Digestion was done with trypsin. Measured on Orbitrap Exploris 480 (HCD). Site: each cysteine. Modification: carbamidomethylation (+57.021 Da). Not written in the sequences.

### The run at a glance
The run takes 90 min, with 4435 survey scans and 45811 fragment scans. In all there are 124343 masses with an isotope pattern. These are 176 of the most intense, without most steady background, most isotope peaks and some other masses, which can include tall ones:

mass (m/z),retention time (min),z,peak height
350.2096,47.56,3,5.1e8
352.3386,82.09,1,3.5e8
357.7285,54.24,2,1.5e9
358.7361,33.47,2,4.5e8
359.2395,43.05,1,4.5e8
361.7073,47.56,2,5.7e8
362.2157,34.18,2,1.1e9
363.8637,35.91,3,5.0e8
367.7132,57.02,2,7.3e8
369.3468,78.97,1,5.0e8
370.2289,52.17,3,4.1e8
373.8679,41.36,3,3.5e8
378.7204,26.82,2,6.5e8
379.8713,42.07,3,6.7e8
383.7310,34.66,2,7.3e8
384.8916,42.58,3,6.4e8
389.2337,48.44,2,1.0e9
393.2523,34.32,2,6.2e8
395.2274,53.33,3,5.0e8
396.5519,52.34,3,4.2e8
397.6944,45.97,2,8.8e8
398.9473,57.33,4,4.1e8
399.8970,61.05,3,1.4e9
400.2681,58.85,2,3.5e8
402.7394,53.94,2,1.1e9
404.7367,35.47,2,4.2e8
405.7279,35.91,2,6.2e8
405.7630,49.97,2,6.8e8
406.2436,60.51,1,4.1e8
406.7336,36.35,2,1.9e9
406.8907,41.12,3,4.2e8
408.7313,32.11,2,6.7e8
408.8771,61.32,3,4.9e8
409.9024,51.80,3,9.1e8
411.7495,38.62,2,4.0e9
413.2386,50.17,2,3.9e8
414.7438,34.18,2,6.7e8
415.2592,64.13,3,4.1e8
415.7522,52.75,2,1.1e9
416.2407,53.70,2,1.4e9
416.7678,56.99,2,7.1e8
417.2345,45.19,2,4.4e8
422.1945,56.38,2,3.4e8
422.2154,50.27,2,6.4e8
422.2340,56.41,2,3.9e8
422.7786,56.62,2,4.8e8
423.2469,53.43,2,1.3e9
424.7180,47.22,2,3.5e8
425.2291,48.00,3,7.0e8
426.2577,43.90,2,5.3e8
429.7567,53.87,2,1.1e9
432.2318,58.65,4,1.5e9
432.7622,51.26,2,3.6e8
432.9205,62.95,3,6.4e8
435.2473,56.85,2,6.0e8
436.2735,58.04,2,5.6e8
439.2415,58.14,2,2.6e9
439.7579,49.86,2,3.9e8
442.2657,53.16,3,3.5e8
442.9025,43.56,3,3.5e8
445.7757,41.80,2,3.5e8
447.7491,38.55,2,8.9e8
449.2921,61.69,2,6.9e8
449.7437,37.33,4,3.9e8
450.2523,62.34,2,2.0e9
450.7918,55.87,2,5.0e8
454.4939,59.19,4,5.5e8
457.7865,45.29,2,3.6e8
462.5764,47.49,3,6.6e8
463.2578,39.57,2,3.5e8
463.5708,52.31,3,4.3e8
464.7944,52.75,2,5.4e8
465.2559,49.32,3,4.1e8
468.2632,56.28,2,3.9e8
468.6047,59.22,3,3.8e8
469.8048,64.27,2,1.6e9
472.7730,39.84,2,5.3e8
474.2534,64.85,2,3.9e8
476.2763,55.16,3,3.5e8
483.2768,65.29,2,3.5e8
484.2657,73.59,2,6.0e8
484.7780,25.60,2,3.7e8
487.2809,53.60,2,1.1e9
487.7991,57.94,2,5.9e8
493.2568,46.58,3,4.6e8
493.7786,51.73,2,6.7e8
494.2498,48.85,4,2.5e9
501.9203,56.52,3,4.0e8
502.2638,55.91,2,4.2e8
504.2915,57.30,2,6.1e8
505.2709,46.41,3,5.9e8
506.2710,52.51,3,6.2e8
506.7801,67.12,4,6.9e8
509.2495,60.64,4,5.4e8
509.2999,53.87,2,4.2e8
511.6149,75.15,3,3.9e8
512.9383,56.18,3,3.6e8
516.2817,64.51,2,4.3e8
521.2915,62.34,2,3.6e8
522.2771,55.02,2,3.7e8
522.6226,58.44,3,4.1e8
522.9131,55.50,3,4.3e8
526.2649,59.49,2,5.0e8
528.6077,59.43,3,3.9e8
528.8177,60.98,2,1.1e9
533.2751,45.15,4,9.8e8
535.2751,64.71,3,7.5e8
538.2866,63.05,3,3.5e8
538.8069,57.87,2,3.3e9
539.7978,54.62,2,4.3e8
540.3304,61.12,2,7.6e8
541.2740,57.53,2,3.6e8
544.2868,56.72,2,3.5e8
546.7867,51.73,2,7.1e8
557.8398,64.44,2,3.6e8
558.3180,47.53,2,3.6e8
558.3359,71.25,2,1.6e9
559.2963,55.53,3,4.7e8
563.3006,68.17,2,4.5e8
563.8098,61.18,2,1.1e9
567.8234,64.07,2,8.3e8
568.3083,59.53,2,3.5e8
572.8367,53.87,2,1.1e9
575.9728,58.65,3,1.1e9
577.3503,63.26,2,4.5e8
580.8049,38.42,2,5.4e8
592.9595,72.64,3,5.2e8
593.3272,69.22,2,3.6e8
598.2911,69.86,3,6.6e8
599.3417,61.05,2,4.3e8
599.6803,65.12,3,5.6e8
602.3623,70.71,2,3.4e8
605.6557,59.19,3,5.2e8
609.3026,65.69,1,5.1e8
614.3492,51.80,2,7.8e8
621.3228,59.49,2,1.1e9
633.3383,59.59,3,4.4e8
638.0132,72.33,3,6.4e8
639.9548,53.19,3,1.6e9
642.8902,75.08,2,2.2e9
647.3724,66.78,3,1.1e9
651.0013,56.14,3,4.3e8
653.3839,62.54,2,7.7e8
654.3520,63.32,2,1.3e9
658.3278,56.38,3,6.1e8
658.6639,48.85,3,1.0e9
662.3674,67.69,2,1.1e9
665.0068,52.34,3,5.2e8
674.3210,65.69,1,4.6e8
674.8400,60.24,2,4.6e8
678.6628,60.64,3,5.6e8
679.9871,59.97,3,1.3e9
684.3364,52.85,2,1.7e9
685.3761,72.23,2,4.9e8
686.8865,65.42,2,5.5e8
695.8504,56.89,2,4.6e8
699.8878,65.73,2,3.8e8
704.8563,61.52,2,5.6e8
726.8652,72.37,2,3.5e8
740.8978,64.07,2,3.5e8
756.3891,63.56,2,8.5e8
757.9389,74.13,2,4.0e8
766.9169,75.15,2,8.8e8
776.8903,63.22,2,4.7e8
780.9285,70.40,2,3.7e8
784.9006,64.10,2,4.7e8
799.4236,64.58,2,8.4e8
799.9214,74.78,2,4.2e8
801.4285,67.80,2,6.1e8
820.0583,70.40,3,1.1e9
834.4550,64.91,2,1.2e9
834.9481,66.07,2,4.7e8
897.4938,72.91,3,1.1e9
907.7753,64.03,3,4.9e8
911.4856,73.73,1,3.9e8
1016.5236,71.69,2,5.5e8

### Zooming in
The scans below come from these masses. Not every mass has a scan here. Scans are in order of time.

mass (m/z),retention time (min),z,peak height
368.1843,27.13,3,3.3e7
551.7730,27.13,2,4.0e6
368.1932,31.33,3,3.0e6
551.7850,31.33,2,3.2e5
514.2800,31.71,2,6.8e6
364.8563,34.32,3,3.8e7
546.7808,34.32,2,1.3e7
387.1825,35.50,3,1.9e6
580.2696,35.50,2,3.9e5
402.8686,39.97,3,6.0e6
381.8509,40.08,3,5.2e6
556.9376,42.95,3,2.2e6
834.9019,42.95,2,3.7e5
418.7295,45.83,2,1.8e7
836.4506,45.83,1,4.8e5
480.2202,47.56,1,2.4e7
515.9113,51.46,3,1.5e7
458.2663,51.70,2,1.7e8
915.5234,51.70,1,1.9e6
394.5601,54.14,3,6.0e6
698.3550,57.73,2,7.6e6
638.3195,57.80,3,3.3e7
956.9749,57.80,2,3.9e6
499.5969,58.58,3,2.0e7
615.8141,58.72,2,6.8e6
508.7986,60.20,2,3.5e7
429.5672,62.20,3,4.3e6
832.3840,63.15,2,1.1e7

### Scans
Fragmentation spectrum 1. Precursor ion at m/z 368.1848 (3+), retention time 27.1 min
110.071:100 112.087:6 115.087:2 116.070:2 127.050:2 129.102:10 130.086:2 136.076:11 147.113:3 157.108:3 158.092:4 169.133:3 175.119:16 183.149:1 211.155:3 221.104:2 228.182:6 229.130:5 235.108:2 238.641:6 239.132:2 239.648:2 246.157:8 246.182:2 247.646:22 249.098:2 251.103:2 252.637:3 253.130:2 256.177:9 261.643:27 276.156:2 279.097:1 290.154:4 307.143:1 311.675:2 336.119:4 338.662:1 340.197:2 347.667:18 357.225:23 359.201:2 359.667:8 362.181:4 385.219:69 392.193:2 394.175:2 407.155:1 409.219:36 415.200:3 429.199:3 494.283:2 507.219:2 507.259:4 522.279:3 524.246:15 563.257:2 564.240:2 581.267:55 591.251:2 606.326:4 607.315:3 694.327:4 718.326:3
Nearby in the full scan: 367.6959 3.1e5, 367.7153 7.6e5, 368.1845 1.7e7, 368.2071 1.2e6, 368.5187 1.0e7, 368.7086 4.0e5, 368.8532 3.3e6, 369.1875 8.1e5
Matched peaks:
110.07 H immonium
112.09 R-NH3 immonium
136.08 Y immonium
157.11 y1-H2O
158.09 y1-NH3
175.12 y1
228.18 a2
229.13 y2-NH3
235.11 internal-YA
246.16 y2
251.10 internal-DY-CO
252.64 b4-H2O^2
253.13 b4-NH3^2
256.18 b2
261.64 b4^2
279.10 internal-DY
290.15 b5^2
336.12 internal-GDY
338.66 b6-H2O^2
347.67 b6^2
357.23 a3
359.67 y6^2
362.18 p-H2O^3
385.22 b3
392.19 y3-NH3
407.16 internal-GDYA
409.22 y3
429.20 b7^2
494.28 a4
507.22 y4-NH3
522.28 b4
524.25 y4
563.26 y5-H2O
564.24 y5-NH3
581.27 y5
694.33 b6
718.33 y6
Interpretation: RVEHGDYAR
Assignment confidence: firm

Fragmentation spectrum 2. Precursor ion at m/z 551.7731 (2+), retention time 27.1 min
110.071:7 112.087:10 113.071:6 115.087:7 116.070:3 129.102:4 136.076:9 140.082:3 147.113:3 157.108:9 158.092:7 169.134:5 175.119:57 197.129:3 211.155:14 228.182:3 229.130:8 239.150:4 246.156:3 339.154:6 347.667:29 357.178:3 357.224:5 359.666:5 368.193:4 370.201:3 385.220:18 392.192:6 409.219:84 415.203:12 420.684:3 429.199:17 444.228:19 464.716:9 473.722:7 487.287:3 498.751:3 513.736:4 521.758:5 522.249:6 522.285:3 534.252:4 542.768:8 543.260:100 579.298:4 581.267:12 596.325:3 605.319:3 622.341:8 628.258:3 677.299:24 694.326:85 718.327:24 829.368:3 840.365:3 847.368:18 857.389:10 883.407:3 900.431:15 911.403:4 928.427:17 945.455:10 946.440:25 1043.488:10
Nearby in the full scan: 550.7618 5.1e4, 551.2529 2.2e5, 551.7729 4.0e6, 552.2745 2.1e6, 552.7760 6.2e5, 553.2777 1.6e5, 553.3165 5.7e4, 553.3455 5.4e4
Same neutral mass as scan 1, in a different charge state and at about the same time. The peaks in common include scan 1's b6^2, b7^2, y1, y2, y3, y5, y6 and y6^2.
Matched peaks:
110.07 H immonium
112.09 R-NH3 immonium
136.08 Y immonium
157.11 y1-H2O
158.09 y1-NH3
175.12 y1
228.18 a2
229.13 y2-NH3
239.15 b2-NH3
246.16 y2
339.15 b6-NH3^2
347.67 b6^2
357.22 a3
359.67 y6^2
368.19 b3-NH3
385.22 b3
392.19 y3-NH3
409.22 y3
420.68 b7-NH3^2
429.20 b7^2
464.72 b8^2
473.72 y8^2
542.77 p-H2O^2
543.26 p-NH3^2
579.30 b5
581.27 y5
677.30 b6-NH3
694.33 b6
718.33 y6
840.37 b7-NH3
847.37 y7
857.39 b7
900.43 a8
911.40 b8-NH3
928.43 b8
946.44 y8
Interpretation: RVEHGDYAR
Assignment confidence: firm

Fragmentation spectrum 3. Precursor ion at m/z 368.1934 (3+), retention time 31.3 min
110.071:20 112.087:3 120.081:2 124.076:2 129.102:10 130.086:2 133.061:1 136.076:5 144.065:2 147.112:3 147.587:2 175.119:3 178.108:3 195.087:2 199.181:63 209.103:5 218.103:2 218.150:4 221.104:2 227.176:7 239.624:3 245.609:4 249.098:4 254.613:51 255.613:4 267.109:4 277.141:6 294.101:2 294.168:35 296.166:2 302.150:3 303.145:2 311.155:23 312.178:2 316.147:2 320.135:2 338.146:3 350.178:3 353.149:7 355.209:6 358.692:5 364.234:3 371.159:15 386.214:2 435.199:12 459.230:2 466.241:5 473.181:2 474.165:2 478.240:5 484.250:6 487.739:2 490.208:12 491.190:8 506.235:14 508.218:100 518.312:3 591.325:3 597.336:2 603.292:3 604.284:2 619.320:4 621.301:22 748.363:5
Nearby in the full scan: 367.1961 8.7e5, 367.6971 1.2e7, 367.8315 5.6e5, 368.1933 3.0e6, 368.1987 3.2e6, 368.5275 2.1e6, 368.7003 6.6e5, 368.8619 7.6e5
Matched peaks:
110.07 H immonium
112.09 R-NH3 immonium
129.10 y1-H2O
130.09 y1-NH3
136.08 Y immonium
147.11 y1
178.11 y3^2
218.10 b3^2
218.15 y2
303.15 b2-NH3
355.21 y3
435.20 b3
466.24 y4-H2O
478.24 a4
484.25 y4
506.24 b4
591.33 a5
597.34 y5
619.32 b5
748.36 b6
Interpretation: YRDALEHAK
Assignment confidence: firm

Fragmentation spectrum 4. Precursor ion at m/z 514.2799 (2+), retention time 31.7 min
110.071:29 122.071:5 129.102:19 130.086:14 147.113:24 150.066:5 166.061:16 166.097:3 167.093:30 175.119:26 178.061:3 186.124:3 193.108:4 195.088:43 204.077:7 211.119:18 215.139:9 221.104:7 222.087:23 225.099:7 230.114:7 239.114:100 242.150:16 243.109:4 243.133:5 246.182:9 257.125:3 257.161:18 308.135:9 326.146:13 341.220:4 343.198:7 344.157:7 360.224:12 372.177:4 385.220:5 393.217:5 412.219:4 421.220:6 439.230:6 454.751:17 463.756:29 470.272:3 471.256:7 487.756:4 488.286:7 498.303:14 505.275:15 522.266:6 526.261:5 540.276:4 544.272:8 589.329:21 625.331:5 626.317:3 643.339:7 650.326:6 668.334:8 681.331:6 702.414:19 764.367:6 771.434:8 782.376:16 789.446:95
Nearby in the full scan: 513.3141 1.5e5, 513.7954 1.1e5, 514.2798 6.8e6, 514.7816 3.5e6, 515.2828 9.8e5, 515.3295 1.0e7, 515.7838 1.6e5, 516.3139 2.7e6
Matched peaks:
110.07 H immonium
129.10 y1-H2O
130.09 y1-NH3
147.11 y1
211.12 a2
215.14 internal-LT
221.10 b2-H2O
225.10 internal-HS
230.11 internal-TQ
239.11 b2
243.11 internal-QN
246.18 y2
308.14 b3-H2O
326.15 b3
343.20 y3-NH3
344.16 internal-TQN
360.22 y3
421.22 b4-H2O
439.23 b4
454.75 y8-H2O^2
463.76 y8^2
470.27 y4-H2O
471.26 y4-NH3
488.29 y4
505.28 p-H2O^2
522.27 b5-H2O
540.28 b5
589.33 y5
650.33 b6-H2O
668.33 b6
702.41 y6
764.37 b7-H2O
771.43 y7-H2O
782.38 b7
789.45 y7
Interpretation: THSLTQNVK
Assignment confidence: firm

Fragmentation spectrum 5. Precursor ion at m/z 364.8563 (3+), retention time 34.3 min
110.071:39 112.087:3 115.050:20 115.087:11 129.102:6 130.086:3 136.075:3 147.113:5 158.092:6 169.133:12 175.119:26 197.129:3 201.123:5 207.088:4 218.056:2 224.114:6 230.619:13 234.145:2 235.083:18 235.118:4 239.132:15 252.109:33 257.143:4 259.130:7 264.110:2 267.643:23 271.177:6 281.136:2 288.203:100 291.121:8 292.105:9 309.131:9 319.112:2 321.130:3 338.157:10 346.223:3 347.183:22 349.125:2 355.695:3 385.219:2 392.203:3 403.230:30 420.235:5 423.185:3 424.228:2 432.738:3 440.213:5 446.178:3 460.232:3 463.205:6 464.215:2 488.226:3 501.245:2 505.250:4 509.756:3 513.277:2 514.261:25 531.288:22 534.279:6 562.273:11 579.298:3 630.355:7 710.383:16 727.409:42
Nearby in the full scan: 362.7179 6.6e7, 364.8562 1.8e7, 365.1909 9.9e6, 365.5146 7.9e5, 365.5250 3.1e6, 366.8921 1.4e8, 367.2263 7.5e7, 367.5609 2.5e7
Matched peaks:
110.07 H immonium
112.09 R-NH3 immonium
115.05 b2
158.09 y1-NH3
169.13 internal-PV-CO
175.12 y1
197.13 internal-PV
224.11 internal-NH-CO
235.12 internal-HP
252.11 internal-NH
257.14 y4-H2O^2
271.18 y2-NH3
288.20 y2
309.13 internal-GNH
349.13 b4-NH3
355.70 y6-NH3^2
385.22 y3-H2O
403.23 y3
424.23 y7-NH3^2
432.74 y7^2
440.21 internal-PVQD
446.18 b5-NH3
463.21 b5
509.76 y9-NH3^2
513.28 y4-H2O
514.26 y4-NH3
531.29 y4
534.28 a6
562.27 b6
630.36 y5
710.38 y6-NH3
727.41 y6
Interpretation: GGNHPVQDLR
Assignment confidence: firm

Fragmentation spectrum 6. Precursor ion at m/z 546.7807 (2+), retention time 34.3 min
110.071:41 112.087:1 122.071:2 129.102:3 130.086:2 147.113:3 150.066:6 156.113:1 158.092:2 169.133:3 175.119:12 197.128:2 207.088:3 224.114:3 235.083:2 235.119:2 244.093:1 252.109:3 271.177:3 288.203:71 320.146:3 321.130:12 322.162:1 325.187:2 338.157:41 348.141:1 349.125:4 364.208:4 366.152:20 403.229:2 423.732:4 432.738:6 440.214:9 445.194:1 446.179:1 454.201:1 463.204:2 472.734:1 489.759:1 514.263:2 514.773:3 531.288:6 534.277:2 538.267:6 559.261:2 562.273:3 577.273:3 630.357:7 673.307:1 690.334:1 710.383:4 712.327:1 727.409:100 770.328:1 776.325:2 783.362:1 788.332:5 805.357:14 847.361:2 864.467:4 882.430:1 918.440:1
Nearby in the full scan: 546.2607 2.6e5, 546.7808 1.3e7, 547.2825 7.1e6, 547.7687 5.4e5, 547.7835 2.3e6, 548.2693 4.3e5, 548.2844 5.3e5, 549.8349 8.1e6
The same neutral mass as scan 5, at another charge and at about the same time. Shared peaks include that scan's b6, y1, y2, y3, y4, y5, y6 and y7^2.
Matched peaks:
110.07 H immonium
112.09 R-NH3 immonium
158.09 y1-NH3
169.13 internal-PV-CO
175.12 y1
197.13 internal-PV
224.11 internal-NH-CO
235.12 internal-HP
244.09 internal-QD
252.11 internal-NH
271.18 y2-NH3
288.20 y2
325.19 internal-PVQ
338.16 a4
348.14 b4-H2O
349.13 b4-NH3
364.21 y6^2
366.15 b4
403.23 y3
423.73 y7-H2O^2
432.74 y7^2
440.21 internal-PVQD
445.19 b5-H2O
446.18 b5-NH3
463.20 b5
489.76 y8^2
514.26 y4-NH3
531.29 y4
534.28 a6
538.27 p-NH3^2
562.27 b6
630.36 y5
673.31 b7-NH3
690.33 b7
710.38 y6-NH3
727.41 y6
788.33 b8-NH3
805.36 b8
864.47 y7
918.44 b9
Interpretation: GGNHPVQDLR
Assignment confidence: firm

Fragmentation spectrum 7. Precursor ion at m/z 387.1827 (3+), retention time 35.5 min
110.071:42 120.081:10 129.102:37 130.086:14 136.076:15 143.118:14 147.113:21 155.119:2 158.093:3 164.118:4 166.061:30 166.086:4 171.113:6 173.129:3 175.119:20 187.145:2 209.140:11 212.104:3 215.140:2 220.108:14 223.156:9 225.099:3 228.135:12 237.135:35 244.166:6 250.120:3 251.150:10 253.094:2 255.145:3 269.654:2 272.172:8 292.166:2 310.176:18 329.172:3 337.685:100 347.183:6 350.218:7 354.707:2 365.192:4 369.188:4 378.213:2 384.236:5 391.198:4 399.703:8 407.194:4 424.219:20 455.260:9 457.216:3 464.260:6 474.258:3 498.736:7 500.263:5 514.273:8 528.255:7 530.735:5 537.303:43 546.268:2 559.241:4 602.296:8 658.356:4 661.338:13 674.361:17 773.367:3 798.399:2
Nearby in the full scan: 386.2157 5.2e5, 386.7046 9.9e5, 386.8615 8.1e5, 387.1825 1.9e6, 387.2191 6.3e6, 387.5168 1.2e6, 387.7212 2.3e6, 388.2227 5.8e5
Matched peaks:
110.07 H immonium
120.08 F immonium
158.09 y1-NH3
175.12 y1
255.15 y2-NH3
272.17 y2
369.19 y3-NH3
399.70 y6^2
457.22 y7^2
498.74 y8-CH4SO^2
514.27 y4
530.74 y8^2
661.34 y5
798.40 y6
Interpretation: VM(+15.99)DHFQNPR
Assignment confidence: firm

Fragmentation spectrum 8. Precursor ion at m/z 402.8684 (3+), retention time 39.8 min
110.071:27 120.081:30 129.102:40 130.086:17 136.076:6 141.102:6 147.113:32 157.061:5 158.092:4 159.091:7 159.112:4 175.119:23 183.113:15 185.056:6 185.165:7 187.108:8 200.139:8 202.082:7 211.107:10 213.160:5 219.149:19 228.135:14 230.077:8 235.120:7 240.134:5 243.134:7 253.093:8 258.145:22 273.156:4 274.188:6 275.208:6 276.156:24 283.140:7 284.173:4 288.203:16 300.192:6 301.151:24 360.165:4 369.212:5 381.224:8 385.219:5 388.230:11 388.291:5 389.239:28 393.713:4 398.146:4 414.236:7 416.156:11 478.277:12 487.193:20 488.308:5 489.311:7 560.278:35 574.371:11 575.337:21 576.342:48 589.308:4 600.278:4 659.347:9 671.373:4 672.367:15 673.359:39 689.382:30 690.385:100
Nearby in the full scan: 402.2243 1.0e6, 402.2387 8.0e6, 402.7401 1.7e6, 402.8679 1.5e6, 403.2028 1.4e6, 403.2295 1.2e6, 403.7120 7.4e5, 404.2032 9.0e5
Matched peaks:
110.07 H immonium
129.10 y1-H2O
130.09 y1-NH3
136.08 Y immonium
147.11 y1
253.09 b2
284.17 y2
381.22 y3
398.15 b3-H2O
416.16 b3
478.28 y4
487.19 b4
589.31 y5-H2O
600.28 b5
Interpretation: HDYAIEPPHK
Assignment confidence: firm

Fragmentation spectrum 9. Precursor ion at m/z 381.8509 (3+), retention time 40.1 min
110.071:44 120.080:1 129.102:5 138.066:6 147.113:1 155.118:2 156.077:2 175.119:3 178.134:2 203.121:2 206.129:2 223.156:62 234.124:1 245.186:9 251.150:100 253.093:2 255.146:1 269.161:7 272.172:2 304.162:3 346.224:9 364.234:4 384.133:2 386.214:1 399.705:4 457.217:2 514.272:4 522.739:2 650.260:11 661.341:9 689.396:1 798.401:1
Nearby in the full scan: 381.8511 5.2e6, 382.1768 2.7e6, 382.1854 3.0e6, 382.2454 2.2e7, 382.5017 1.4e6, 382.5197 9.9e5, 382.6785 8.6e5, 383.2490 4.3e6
Compared with scan 7, this peptide measures about 16.00 Da lighter. The peaks in common include that scan's y1, y2, y4, y5, y6, y6^2 and y7^2. Moved by the same mass, divided by the ion's charge: scan 7's y8^2 to 522.74.
Matched peaks:
110.07 H immonium
120.08 F immonium
175.12 y1
203.12 a2
255.15 y2-NH3
272.17 y2
384.13 internal-MDH
386.21 y3
399.71 y6^2
457.22 y7^2
514.27 y4
522.74 y8^2
661.34 y5
798.40 y6
Interpretation: VMDHFQNPR
Assignment confidence: firm

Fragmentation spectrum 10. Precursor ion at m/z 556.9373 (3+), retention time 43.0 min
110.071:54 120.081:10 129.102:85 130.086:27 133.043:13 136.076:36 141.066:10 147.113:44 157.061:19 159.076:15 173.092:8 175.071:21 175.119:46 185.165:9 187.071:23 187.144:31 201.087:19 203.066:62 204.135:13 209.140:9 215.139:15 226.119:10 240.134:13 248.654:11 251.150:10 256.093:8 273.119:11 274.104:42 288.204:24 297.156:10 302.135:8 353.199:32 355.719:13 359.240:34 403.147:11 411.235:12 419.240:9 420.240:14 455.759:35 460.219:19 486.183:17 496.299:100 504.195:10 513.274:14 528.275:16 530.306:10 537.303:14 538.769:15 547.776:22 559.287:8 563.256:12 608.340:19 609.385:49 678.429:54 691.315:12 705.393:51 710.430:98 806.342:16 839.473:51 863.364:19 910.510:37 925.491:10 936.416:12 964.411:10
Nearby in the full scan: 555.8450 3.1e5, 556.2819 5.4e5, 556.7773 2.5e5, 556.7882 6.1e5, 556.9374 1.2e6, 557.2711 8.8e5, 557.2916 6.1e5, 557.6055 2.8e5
Matched peaks:
129.10 y1-H2O
130.09 y1-NH3
136.08 Y immonium
147.11 y1
353.20 y7^2
537.30 y5
563.26 b4
608.34 y6
691.32 b5
705.39 y7
806.34 b6
863.36 b7
936.42 a8
964.41 b8
Interpretation: ERNYQDGTPAGAYVK
Assignment confidence: firm

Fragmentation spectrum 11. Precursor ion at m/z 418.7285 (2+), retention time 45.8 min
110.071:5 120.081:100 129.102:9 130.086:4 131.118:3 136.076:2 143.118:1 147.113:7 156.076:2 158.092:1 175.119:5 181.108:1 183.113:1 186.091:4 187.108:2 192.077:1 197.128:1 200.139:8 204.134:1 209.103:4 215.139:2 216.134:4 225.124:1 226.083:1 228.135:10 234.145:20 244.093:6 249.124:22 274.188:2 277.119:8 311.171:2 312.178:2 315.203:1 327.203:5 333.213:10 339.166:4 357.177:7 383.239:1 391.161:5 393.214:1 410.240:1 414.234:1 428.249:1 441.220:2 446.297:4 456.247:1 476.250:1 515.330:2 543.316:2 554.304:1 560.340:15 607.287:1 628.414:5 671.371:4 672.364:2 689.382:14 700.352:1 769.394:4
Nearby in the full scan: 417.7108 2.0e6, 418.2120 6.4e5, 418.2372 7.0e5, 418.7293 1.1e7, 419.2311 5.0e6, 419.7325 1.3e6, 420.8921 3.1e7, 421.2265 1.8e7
Matched peaks:
120.08 F immonium
129.10 y1-H2O
130.09 y1-NH3
147.11 y1
187.11 internal-VS
200.14 internal-NL-CO
215.14 y4-NH3^2
216.13 y2-H2O
226.08 internal-EN-H2O
228.14 internal-NL
234.15 y2
244.09 internal-EN
249.12 a2
277.12 b2
315.20 y3-H2O
327.20 internal-NLV
333.21 y3
339.17 internal-ENL-H2O
357.18 internal-ENL
391.16 b3
414.23 internal-NLVS
446.30 y4
456.25 internal-ENLV
543.32 y5-NH3
560.34 y5
671.37 y6-H2O
689.38 y6
Interpretation: FENLVSK
Assignment confidence: firm

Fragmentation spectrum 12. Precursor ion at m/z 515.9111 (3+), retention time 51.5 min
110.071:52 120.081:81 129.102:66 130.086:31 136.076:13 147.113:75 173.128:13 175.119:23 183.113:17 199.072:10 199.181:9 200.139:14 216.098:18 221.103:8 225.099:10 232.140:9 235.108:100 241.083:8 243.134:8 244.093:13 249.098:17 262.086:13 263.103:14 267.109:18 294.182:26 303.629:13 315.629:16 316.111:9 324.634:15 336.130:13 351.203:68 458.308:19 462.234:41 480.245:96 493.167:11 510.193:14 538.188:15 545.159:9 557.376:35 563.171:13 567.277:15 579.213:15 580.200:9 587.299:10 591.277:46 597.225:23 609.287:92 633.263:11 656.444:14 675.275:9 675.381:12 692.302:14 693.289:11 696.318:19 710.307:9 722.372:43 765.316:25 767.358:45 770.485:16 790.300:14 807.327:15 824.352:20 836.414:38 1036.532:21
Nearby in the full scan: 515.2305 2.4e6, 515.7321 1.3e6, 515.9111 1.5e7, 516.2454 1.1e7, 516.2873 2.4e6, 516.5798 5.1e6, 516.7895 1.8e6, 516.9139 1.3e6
Matched peaks:
110.07 H immonium
120.08 F immonium
129.10 y1-H2O
130.09 y1-NH3
147.11 y1
216.10 a2
225.10 internal-HS
243.13 internal-LE
244.09 b2
249.10 internal-EH-H2O
267.11 internal-EH
294.18 y2
316.11 internal-EEG
351.20 y3
462.23 y4-H2O
480.25 y4
493.17 b4-NH3
510.19 b4
579.21 b5-H2O
580.20 b5-NH3
587.30 y10^2
591.28 y5-H2O
597.23 b5
609.29 y5
692.30 b6-H2O
693.29 b6-NH3
710.31 b6
722.37 y6
807.33 b7-NH3
824.35 b7
836.41 y7
1036.53 y9
Interpretation: NEEHSINLEEGFK
Assignment confidence: firm

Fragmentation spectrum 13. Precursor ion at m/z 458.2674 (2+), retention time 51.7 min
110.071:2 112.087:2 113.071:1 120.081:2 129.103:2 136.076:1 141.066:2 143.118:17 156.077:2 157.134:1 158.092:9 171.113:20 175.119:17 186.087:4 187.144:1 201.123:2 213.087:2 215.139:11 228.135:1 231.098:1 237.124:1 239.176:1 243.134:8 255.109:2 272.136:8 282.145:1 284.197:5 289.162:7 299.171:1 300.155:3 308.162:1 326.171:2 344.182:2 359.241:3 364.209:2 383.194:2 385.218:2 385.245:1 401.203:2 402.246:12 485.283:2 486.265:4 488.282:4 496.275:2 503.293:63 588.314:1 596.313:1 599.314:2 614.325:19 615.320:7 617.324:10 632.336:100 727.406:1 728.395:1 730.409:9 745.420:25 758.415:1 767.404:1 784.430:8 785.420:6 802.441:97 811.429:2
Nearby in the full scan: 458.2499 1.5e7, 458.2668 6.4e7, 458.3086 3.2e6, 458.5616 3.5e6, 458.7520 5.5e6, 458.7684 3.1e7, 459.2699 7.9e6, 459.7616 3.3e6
Matched peaks:
112.09 R-NH3 immonium
143.12 a2
158.09 y1-NH3
171.11 b2
175.12 y1
187.14 internal-TL-CO
213.09 internal-ET-H2O
215.14 internal-TL
228.14 internal-LN
231.10 internal-ET
243.13 internal-IE
272.14 y2-NH3
282.15 internal-GIE-H2O
284.20 b3
289.16 y2
300.16 internal-GIE
308.16 y5-NH3^2
326.17 internal-IET-H2O
344.18 internal-IET
364.21 y6-H2O^2
385.22 y3-NH3
401.20 internal-GIET
402.25 y3
485.28 y4-H2O
486.27 y4-NH3
496.28 b5-H2O
503.29 y4
614.33 y5-H2O
632.34 y5
727.41 y6-H2O
728.40 y6-NH3
745.42 y6
784.43 y7-H2O
785.42 y7-NH3
802.44 y7
Interpretation: LGIETLNR
Assignment confidence: firm

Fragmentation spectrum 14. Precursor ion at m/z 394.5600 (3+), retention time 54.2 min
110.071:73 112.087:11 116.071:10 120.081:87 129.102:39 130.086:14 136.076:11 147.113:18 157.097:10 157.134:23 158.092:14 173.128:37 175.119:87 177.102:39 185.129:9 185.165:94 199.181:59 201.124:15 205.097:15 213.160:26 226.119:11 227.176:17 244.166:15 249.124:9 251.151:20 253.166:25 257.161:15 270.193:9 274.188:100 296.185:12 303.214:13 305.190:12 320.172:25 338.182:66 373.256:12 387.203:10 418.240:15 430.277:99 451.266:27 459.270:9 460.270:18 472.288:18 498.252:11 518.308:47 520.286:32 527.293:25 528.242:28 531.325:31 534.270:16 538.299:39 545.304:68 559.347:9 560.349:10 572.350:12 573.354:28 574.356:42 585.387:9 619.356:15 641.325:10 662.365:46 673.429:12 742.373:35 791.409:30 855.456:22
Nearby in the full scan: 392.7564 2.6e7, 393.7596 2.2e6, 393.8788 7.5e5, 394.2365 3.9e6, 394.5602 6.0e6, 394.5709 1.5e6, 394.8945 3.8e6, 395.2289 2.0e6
Matched peaks:
110.07 H immonium
112.09 R-NH3 immonium
129.10 internal-GV-CO
157.10 internal-GV
158.09 y1-NH3
173.13 a2
175.12 y1
201.12 b2
251.15 internal-IH
257.16 y2-NH3
274.19 y2
320.17 b3-H2O
338.18 b3
373.26 y3
430.28 y4
451.27 b4
520.29 b5-H2O
527.29 y5-H2O
538.30 b5
545.30 y5
619.36 b6-H2O
791.41 b8-H2O
Interpretation: SIHLSVDGVVR
Assignment confidence: firm

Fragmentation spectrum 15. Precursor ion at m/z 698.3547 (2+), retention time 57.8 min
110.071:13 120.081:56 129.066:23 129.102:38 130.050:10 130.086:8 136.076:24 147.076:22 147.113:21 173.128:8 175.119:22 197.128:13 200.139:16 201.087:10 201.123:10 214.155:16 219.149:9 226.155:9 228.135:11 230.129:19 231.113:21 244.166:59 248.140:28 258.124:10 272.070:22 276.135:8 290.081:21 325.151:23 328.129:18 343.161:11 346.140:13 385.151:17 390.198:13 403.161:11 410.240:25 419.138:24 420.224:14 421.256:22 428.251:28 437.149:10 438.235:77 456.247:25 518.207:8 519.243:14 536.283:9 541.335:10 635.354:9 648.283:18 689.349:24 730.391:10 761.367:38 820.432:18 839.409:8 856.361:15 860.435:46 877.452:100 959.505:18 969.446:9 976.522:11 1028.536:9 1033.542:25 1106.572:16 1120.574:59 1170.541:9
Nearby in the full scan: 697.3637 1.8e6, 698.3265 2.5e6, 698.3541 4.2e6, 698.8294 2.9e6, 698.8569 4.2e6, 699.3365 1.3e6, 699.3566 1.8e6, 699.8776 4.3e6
Matched peaks:
120.08 F immonium
175.12 y1
248.14 a2
258.12 b2-H2O
276.14 b2
343.16 internal-QVD
346.14 b3-NH3
403.16 b4-NH3
421.26 y3
536.28 y4
635.35 y5
689.35 p-H2O^2
820.43 y7
860.44 b9
877.45 y8
976.52 y9
1033.54 y10
1120.57 y11
Interpretation: QFSGVGGQVDFVR
Assignment confidence: firm

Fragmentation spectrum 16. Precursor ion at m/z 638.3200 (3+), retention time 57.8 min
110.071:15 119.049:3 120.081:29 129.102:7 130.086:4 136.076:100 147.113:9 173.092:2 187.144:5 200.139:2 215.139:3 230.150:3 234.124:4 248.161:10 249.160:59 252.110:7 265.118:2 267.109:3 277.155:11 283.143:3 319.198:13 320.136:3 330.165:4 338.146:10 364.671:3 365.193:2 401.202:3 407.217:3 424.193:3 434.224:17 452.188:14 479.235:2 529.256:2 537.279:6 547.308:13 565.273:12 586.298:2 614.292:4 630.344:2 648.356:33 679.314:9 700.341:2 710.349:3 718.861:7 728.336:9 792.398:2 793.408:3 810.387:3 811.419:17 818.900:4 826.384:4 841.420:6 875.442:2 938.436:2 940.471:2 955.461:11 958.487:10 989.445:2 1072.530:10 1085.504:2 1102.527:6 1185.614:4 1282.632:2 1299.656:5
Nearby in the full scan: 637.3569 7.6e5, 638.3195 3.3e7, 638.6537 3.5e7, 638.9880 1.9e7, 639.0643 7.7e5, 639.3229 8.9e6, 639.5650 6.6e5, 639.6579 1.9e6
Matched peaks:
110.07 H immonium
120.08 F immonium
129.10 y1-H2O
130.09 y1-NH3
136.08 Y immonium
147.11 y1
173.09 internal-AT
187.14 internal-TI-CO
215.14 internal-TI
230.15 y2-H2O
248.16 y2
249.16 a2
252.11 internal-HN
265.12 internal-YT
267.11 internal-EH
277.16 b2
319.20 y3
320.14 internal-AEH-H2O
330.17 internal-TID
338.15 internal-AEH
364.67 b6^2
365.19 internal-HNI
401.20 internal-TIDA
434.22 y4
452.19 internal-AEHN
479.24 internal-HNIN
547.31 y5
586.30 a5
614.29 b5
630.34 y6-H2O
648.36 y6
700.34 a6
710.35 y12-NH3^2
718.86 y12^2
728.34 b6
793.41 y7-H2O
810.39 y14-NH3^2
811.42 y7
818.90 y14^2
841.42 b7
875.44 y15^2
938.44 b8-NH3
940.47 y8-H2O
955.46 b8
958.49 y8
1072.53 y9
1085.50 b9-NH3
1102.53 b9
1185.61 y10
1282.63 y11-NH3
1299.66 y11
Interpretation: YIAEHNINFYTIDATK
Assignment confidence: firm

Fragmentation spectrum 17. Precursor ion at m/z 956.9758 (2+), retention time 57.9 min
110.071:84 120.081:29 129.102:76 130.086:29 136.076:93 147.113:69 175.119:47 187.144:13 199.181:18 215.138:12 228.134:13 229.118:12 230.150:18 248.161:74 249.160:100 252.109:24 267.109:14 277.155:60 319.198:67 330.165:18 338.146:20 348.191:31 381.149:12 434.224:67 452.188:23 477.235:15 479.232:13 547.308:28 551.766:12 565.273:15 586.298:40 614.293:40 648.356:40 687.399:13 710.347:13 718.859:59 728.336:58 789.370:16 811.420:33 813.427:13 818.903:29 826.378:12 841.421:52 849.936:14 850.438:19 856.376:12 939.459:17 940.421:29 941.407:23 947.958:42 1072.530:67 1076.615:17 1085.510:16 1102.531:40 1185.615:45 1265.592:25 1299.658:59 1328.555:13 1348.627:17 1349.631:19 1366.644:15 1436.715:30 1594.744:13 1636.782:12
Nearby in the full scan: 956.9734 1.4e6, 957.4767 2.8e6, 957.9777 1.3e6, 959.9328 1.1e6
The same neutral mass as scan 16, at another charge and at about the same time. Shared peaks include scan 16's y5, y6, y7, y9, y10, y11, y12^2 and y14^2.
Matched peaks:
110.07 H immonium
120.08 F immonium
129.10 y1-H2O
130.09 y1-NH3
136.08 Y immonium
147.11 y1
187.14 internal-TI-CO
215.14 internal-TI
228.13 internal-NI
229.12 internal-ID
230.15 y2-H2O
248.16 y2
249.16 a2
252.11 internal-HN
267.11 internal-EH
277.16 b2
319.20 y3
330.17 internal-TID
338.15 internal-AEH
348.19 b3
381.15 internal-EHN
434.22 y4
452.19 internal-AEHN
477.24 b4
547.31 y5
551.77 b9^2
586.30 a5
614.29 b5
648.36 y6
710.35 y12-NH3^2
718.86 y12^2
728.34 b6
789.37 b13-NH3^2
811.42 y7
813.43 a7
818.90 y14^2
841.42 b7
1072.53 y9
1085.51 b9-NH3
1102.53 b9
1185.62 y10
1265.59 b10
1299.66 y11
1348.63 b11-H2O
1349.63 b11-H2O isotope
1366.64 b11
1436.72 y12
1594.74 b13
1636.78 y14
Interpretation: YIAEHNINFYTIDATK
Assignment confidence: firm

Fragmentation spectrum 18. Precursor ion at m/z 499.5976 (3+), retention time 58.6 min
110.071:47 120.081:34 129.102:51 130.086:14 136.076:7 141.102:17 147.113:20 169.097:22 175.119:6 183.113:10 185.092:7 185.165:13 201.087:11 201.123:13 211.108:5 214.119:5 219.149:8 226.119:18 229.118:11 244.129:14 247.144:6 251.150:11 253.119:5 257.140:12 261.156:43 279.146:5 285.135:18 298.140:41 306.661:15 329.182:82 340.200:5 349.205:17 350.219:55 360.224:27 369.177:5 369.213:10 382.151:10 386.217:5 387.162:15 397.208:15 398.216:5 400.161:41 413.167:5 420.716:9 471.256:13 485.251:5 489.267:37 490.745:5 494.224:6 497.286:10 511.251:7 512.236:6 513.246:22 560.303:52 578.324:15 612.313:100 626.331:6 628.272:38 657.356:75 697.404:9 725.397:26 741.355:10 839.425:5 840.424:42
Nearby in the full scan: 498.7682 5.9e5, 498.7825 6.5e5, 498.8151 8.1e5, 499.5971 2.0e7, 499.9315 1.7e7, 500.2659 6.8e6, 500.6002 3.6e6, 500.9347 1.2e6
Matched peaks:
110.07 H immonium
120.08 F immonium
129.10 y1-H2O
130.09 y1-NH3
141.10 internal-PA-CO
147.11 y1
169.10 internal-PA
185.17 a2
201.09 internal-AE
201.12 internal-DI-CO
214.12 internal-VN
229.12 internal-DI
244.13 y2-NH3
251.15 internal-IH
257.14 internal-HF-CO
261.16 y2
285.14 internal-HF
298.14 internal-PAE
306.66 b5^2
329.18 y6^2
350.22 b3
360.22 y3
397.21 internal-IDPA
398.22 internal-IHF
400.16 internal-HFD
413.17 internal-DPAE
420.72 b7^2
471.26 y4-H2O
489.27 y4
497.29 b4
511.25 internal-PAEVN
513.25 internal-IHFD
560.30 y5
612.31 b5
657.36 y6
697.40 a6
725.40 b6
840.42 b7
Interpretation: VIHFDIDPAEVNK
Assignment confidence: firm

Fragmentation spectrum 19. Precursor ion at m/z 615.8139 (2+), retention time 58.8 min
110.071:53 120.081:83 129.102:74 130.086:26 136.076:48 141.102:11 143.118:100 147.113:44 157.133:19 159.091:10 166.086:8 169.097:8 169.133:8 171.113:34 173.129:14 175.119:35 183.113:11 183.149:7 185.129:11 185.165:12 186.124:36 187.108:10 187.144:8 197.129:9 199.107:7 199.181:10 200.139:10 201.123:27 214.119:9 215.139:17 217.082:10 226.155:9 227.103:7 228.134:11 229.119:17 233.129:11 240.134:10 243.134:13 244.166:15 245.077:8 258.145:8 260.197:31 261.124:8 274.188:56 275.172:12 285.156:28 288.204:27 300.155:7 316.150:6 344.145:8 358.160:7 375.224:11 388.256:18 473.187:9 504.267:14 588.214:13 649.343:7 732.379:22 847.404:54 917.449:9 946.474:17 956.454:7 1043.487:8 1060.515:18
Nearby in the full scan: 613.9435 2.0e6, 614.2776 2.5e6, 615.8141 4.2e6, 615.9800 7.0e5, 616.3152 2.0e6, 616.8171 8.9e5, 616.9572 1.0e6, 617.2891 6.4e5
Matched peaks:
129.10 y1-H2O
130.09 y1-NH3
143.12 a2
147.11 y1
171.11 b2
260.20 y2
285.16 b3
344.15 internal-DDI
358.16 internal-DIE
375.22 y3
473.19 internal-DDIE
504.27 y4
732.38 y6
847.40 y7
946.47 y8
1043.49 y9-NH3
1060.52 y9
Interpretation: GLNVDDIEDIK
Assignment confidence: firm

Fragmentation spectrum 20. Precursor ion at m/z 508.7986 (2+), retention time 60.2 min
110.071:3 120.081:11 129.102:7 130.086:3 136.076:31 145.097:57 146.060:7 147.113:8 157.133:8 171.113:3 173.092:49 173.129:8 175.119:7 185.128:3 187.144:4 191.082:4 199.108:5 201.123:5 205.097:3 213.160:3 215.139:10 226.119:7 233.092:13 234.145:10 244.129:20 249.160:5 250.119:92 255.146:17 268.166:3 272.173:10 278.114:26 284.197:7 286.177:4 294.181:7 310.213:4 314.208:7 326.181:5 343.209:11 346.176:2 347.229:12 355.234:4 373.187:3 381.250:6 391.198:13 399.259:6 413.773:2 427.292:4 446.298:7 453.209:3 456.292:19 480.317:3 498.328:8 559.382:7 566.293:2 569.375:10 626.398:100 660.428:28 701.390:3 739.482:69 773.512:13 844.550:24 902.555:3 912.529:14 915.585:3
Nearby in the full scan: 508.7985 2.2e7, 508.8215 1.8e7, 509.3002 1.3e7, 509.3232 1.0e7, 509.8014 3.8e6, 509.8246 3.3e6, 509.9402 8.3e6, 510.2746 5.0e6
Matched peaks:
136.08 Y immonium
157.13 internal-LA-CO
171.11 internal-IG
175.12 y1
185.13 internal-LA
250.12 a2
255.15 y2-NH3
272.17 y2
278.11 b2
284.20 internal-IGL
326.18 y3-NH3
343.21 y3
355.23 internal-GLLA
373.19 b3-H2O
391.20 b3
456.29 y4
569.38 y5
626.40 y6
739.48 y7
Interpretation: NYIGLLAPR
Assignment confidence: firm

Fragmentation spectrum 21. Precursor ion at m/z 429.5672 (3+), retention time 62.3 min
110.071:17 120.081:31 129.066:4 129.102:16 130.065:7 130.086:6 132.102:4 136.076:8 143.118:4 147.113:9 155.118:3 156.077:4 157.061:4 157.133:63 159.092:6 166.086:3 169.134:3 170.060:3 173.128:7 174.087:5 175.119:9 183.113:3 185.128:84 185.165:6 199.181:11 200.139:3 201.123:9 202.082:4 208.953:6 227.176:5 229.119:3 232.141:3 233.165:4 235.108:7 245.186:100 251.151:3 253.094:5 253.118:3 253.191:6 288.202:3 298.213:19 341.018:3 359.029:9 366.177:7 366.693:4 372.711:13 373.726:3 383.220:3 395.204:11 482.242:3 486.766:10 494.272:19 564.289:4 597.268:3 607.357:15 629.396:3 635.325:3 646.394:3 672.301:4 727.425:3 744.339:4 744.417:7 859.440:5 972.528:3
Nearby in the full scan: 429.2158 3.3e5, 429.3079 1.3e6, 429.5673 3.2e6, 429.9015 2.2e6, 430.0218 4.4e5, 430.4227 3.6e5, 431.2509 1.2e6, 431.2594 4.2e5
Matched peaks:
110.07 H immonium
136.08 Y immonium
174.09 a2
175.12 y1
202.08 b2
232.14 y2
372.71 y6^2
395.20 y3
486.77 y8^2
494.27 y4
607.36 y5
744.42 y6
859.44 y7
972.53 y8
Interpretation: NSILDHLVYGR
Assignment confidence: firm

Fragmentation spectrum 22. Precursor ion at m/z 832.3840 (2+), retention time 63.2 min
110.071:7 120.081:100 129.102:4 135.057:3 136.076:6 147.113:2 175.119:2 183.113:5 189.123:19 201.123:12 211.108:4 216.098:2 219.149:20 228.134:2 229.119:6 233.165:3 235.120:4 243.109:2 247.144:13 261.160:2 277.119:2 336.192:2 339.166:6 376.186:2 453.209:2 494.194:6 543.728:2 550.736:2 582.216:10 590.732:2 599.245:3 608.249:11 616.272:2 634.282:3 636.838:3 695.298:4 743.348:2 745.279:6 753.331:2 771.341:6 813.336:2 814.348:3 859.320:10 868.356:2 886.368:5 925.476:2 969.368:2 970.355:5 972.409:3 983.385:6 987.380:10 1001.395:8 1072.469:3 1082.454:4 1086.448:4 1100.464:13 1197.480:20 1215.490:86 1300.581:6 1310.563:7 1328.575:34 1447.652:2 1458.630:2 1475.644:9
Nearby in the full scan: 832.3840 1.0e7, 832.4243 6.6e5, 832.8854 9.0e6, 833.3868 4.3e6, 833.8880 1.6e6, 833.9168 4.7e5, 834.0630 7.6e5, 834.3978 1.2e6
Matched peaks:
110.07 H immonium
120.08 F immonium
136.08 Y immonium
189.12 y2
201.12 a2
211.11 b2-H2O
219.15 internal-FV-CO
228.13 internal-VQ
229.12 b2
233.17 internal-IF-CO
243.11 internal-QN
247.14 internal-FV
261.16 internal-IF
336.19 y3
339.17 b3-H2O
376.19 internal-DIF
453.21 b4-H2O
550.74 b9^2
599.25 b10-H2O^2
608.25 b10^2
616.27 b5-H2O
634.28 b5
743.35 a6
753.33 b6-H2O
771.34 b6
868.36 b7-H2O
886.37 b7
983.39 b8-H2O
1001.40 b8
1072.47 a9
1082.45 b9-H2O
1100.46 b9
1197.48 b10-H2O
1215.49 b10
1300.58 a11
1310.56 b11-H2O
1328.58 b11
1447.65 a12
1458.63 b12-NH3
1475.64 b12
Interpretation: EVQNYHDDVDIFVA
Assignment confidence: firm

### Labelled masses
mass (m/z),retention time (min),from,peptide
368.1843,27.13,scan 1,RVEHGDYAR
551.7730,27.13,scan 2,RVEHGDYAR
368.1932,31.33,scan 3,YRDALEHAK
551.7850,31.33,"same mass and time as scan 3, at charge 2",YRDALEHAK
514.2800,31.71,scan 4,THSLTQNVK
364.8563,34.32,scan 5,GGNHPVQDLR
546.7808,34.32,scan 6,GGNHPVQDLR
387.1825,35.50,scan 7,VM(+15.99)DHFQNPR
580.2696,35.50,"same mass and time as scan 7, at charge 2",VM(+15.99)DHFQNPR
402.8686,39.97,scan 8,HDYAIEPPHK
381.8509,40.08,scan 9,VMDHFQNPR
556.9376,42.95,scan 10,ERNYQDGTPAGAYVK
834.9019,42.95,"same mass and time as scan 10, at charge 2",ERNYQDGTPAGAYVK
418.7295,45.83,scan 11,FENLVSK
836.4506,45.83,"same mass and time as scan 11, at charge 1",FENLVSK
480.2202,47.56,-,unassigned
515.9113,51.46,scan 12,NEEHSINLEEGFK
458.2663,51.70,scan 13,LGIETLNR
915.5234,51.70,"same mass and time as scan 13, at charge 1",LGIETLNR
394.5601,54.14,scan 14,SIHLSVDGVVR
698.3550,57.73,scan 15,QFSGVGGQVDFVR
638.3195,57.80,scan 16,YIAEHNINFYTIDATK
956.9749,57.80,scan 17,YIAEHNINFYTIDATK
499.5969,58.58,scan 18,VIHFDIDPAEVNK
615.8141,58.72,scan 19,GLNVDDIEDIK
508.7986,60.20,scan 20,NYIGLLAPR
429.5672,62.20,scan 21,NSILDHLVYGR
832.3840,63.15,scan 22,EVQNYHDDVDIFVA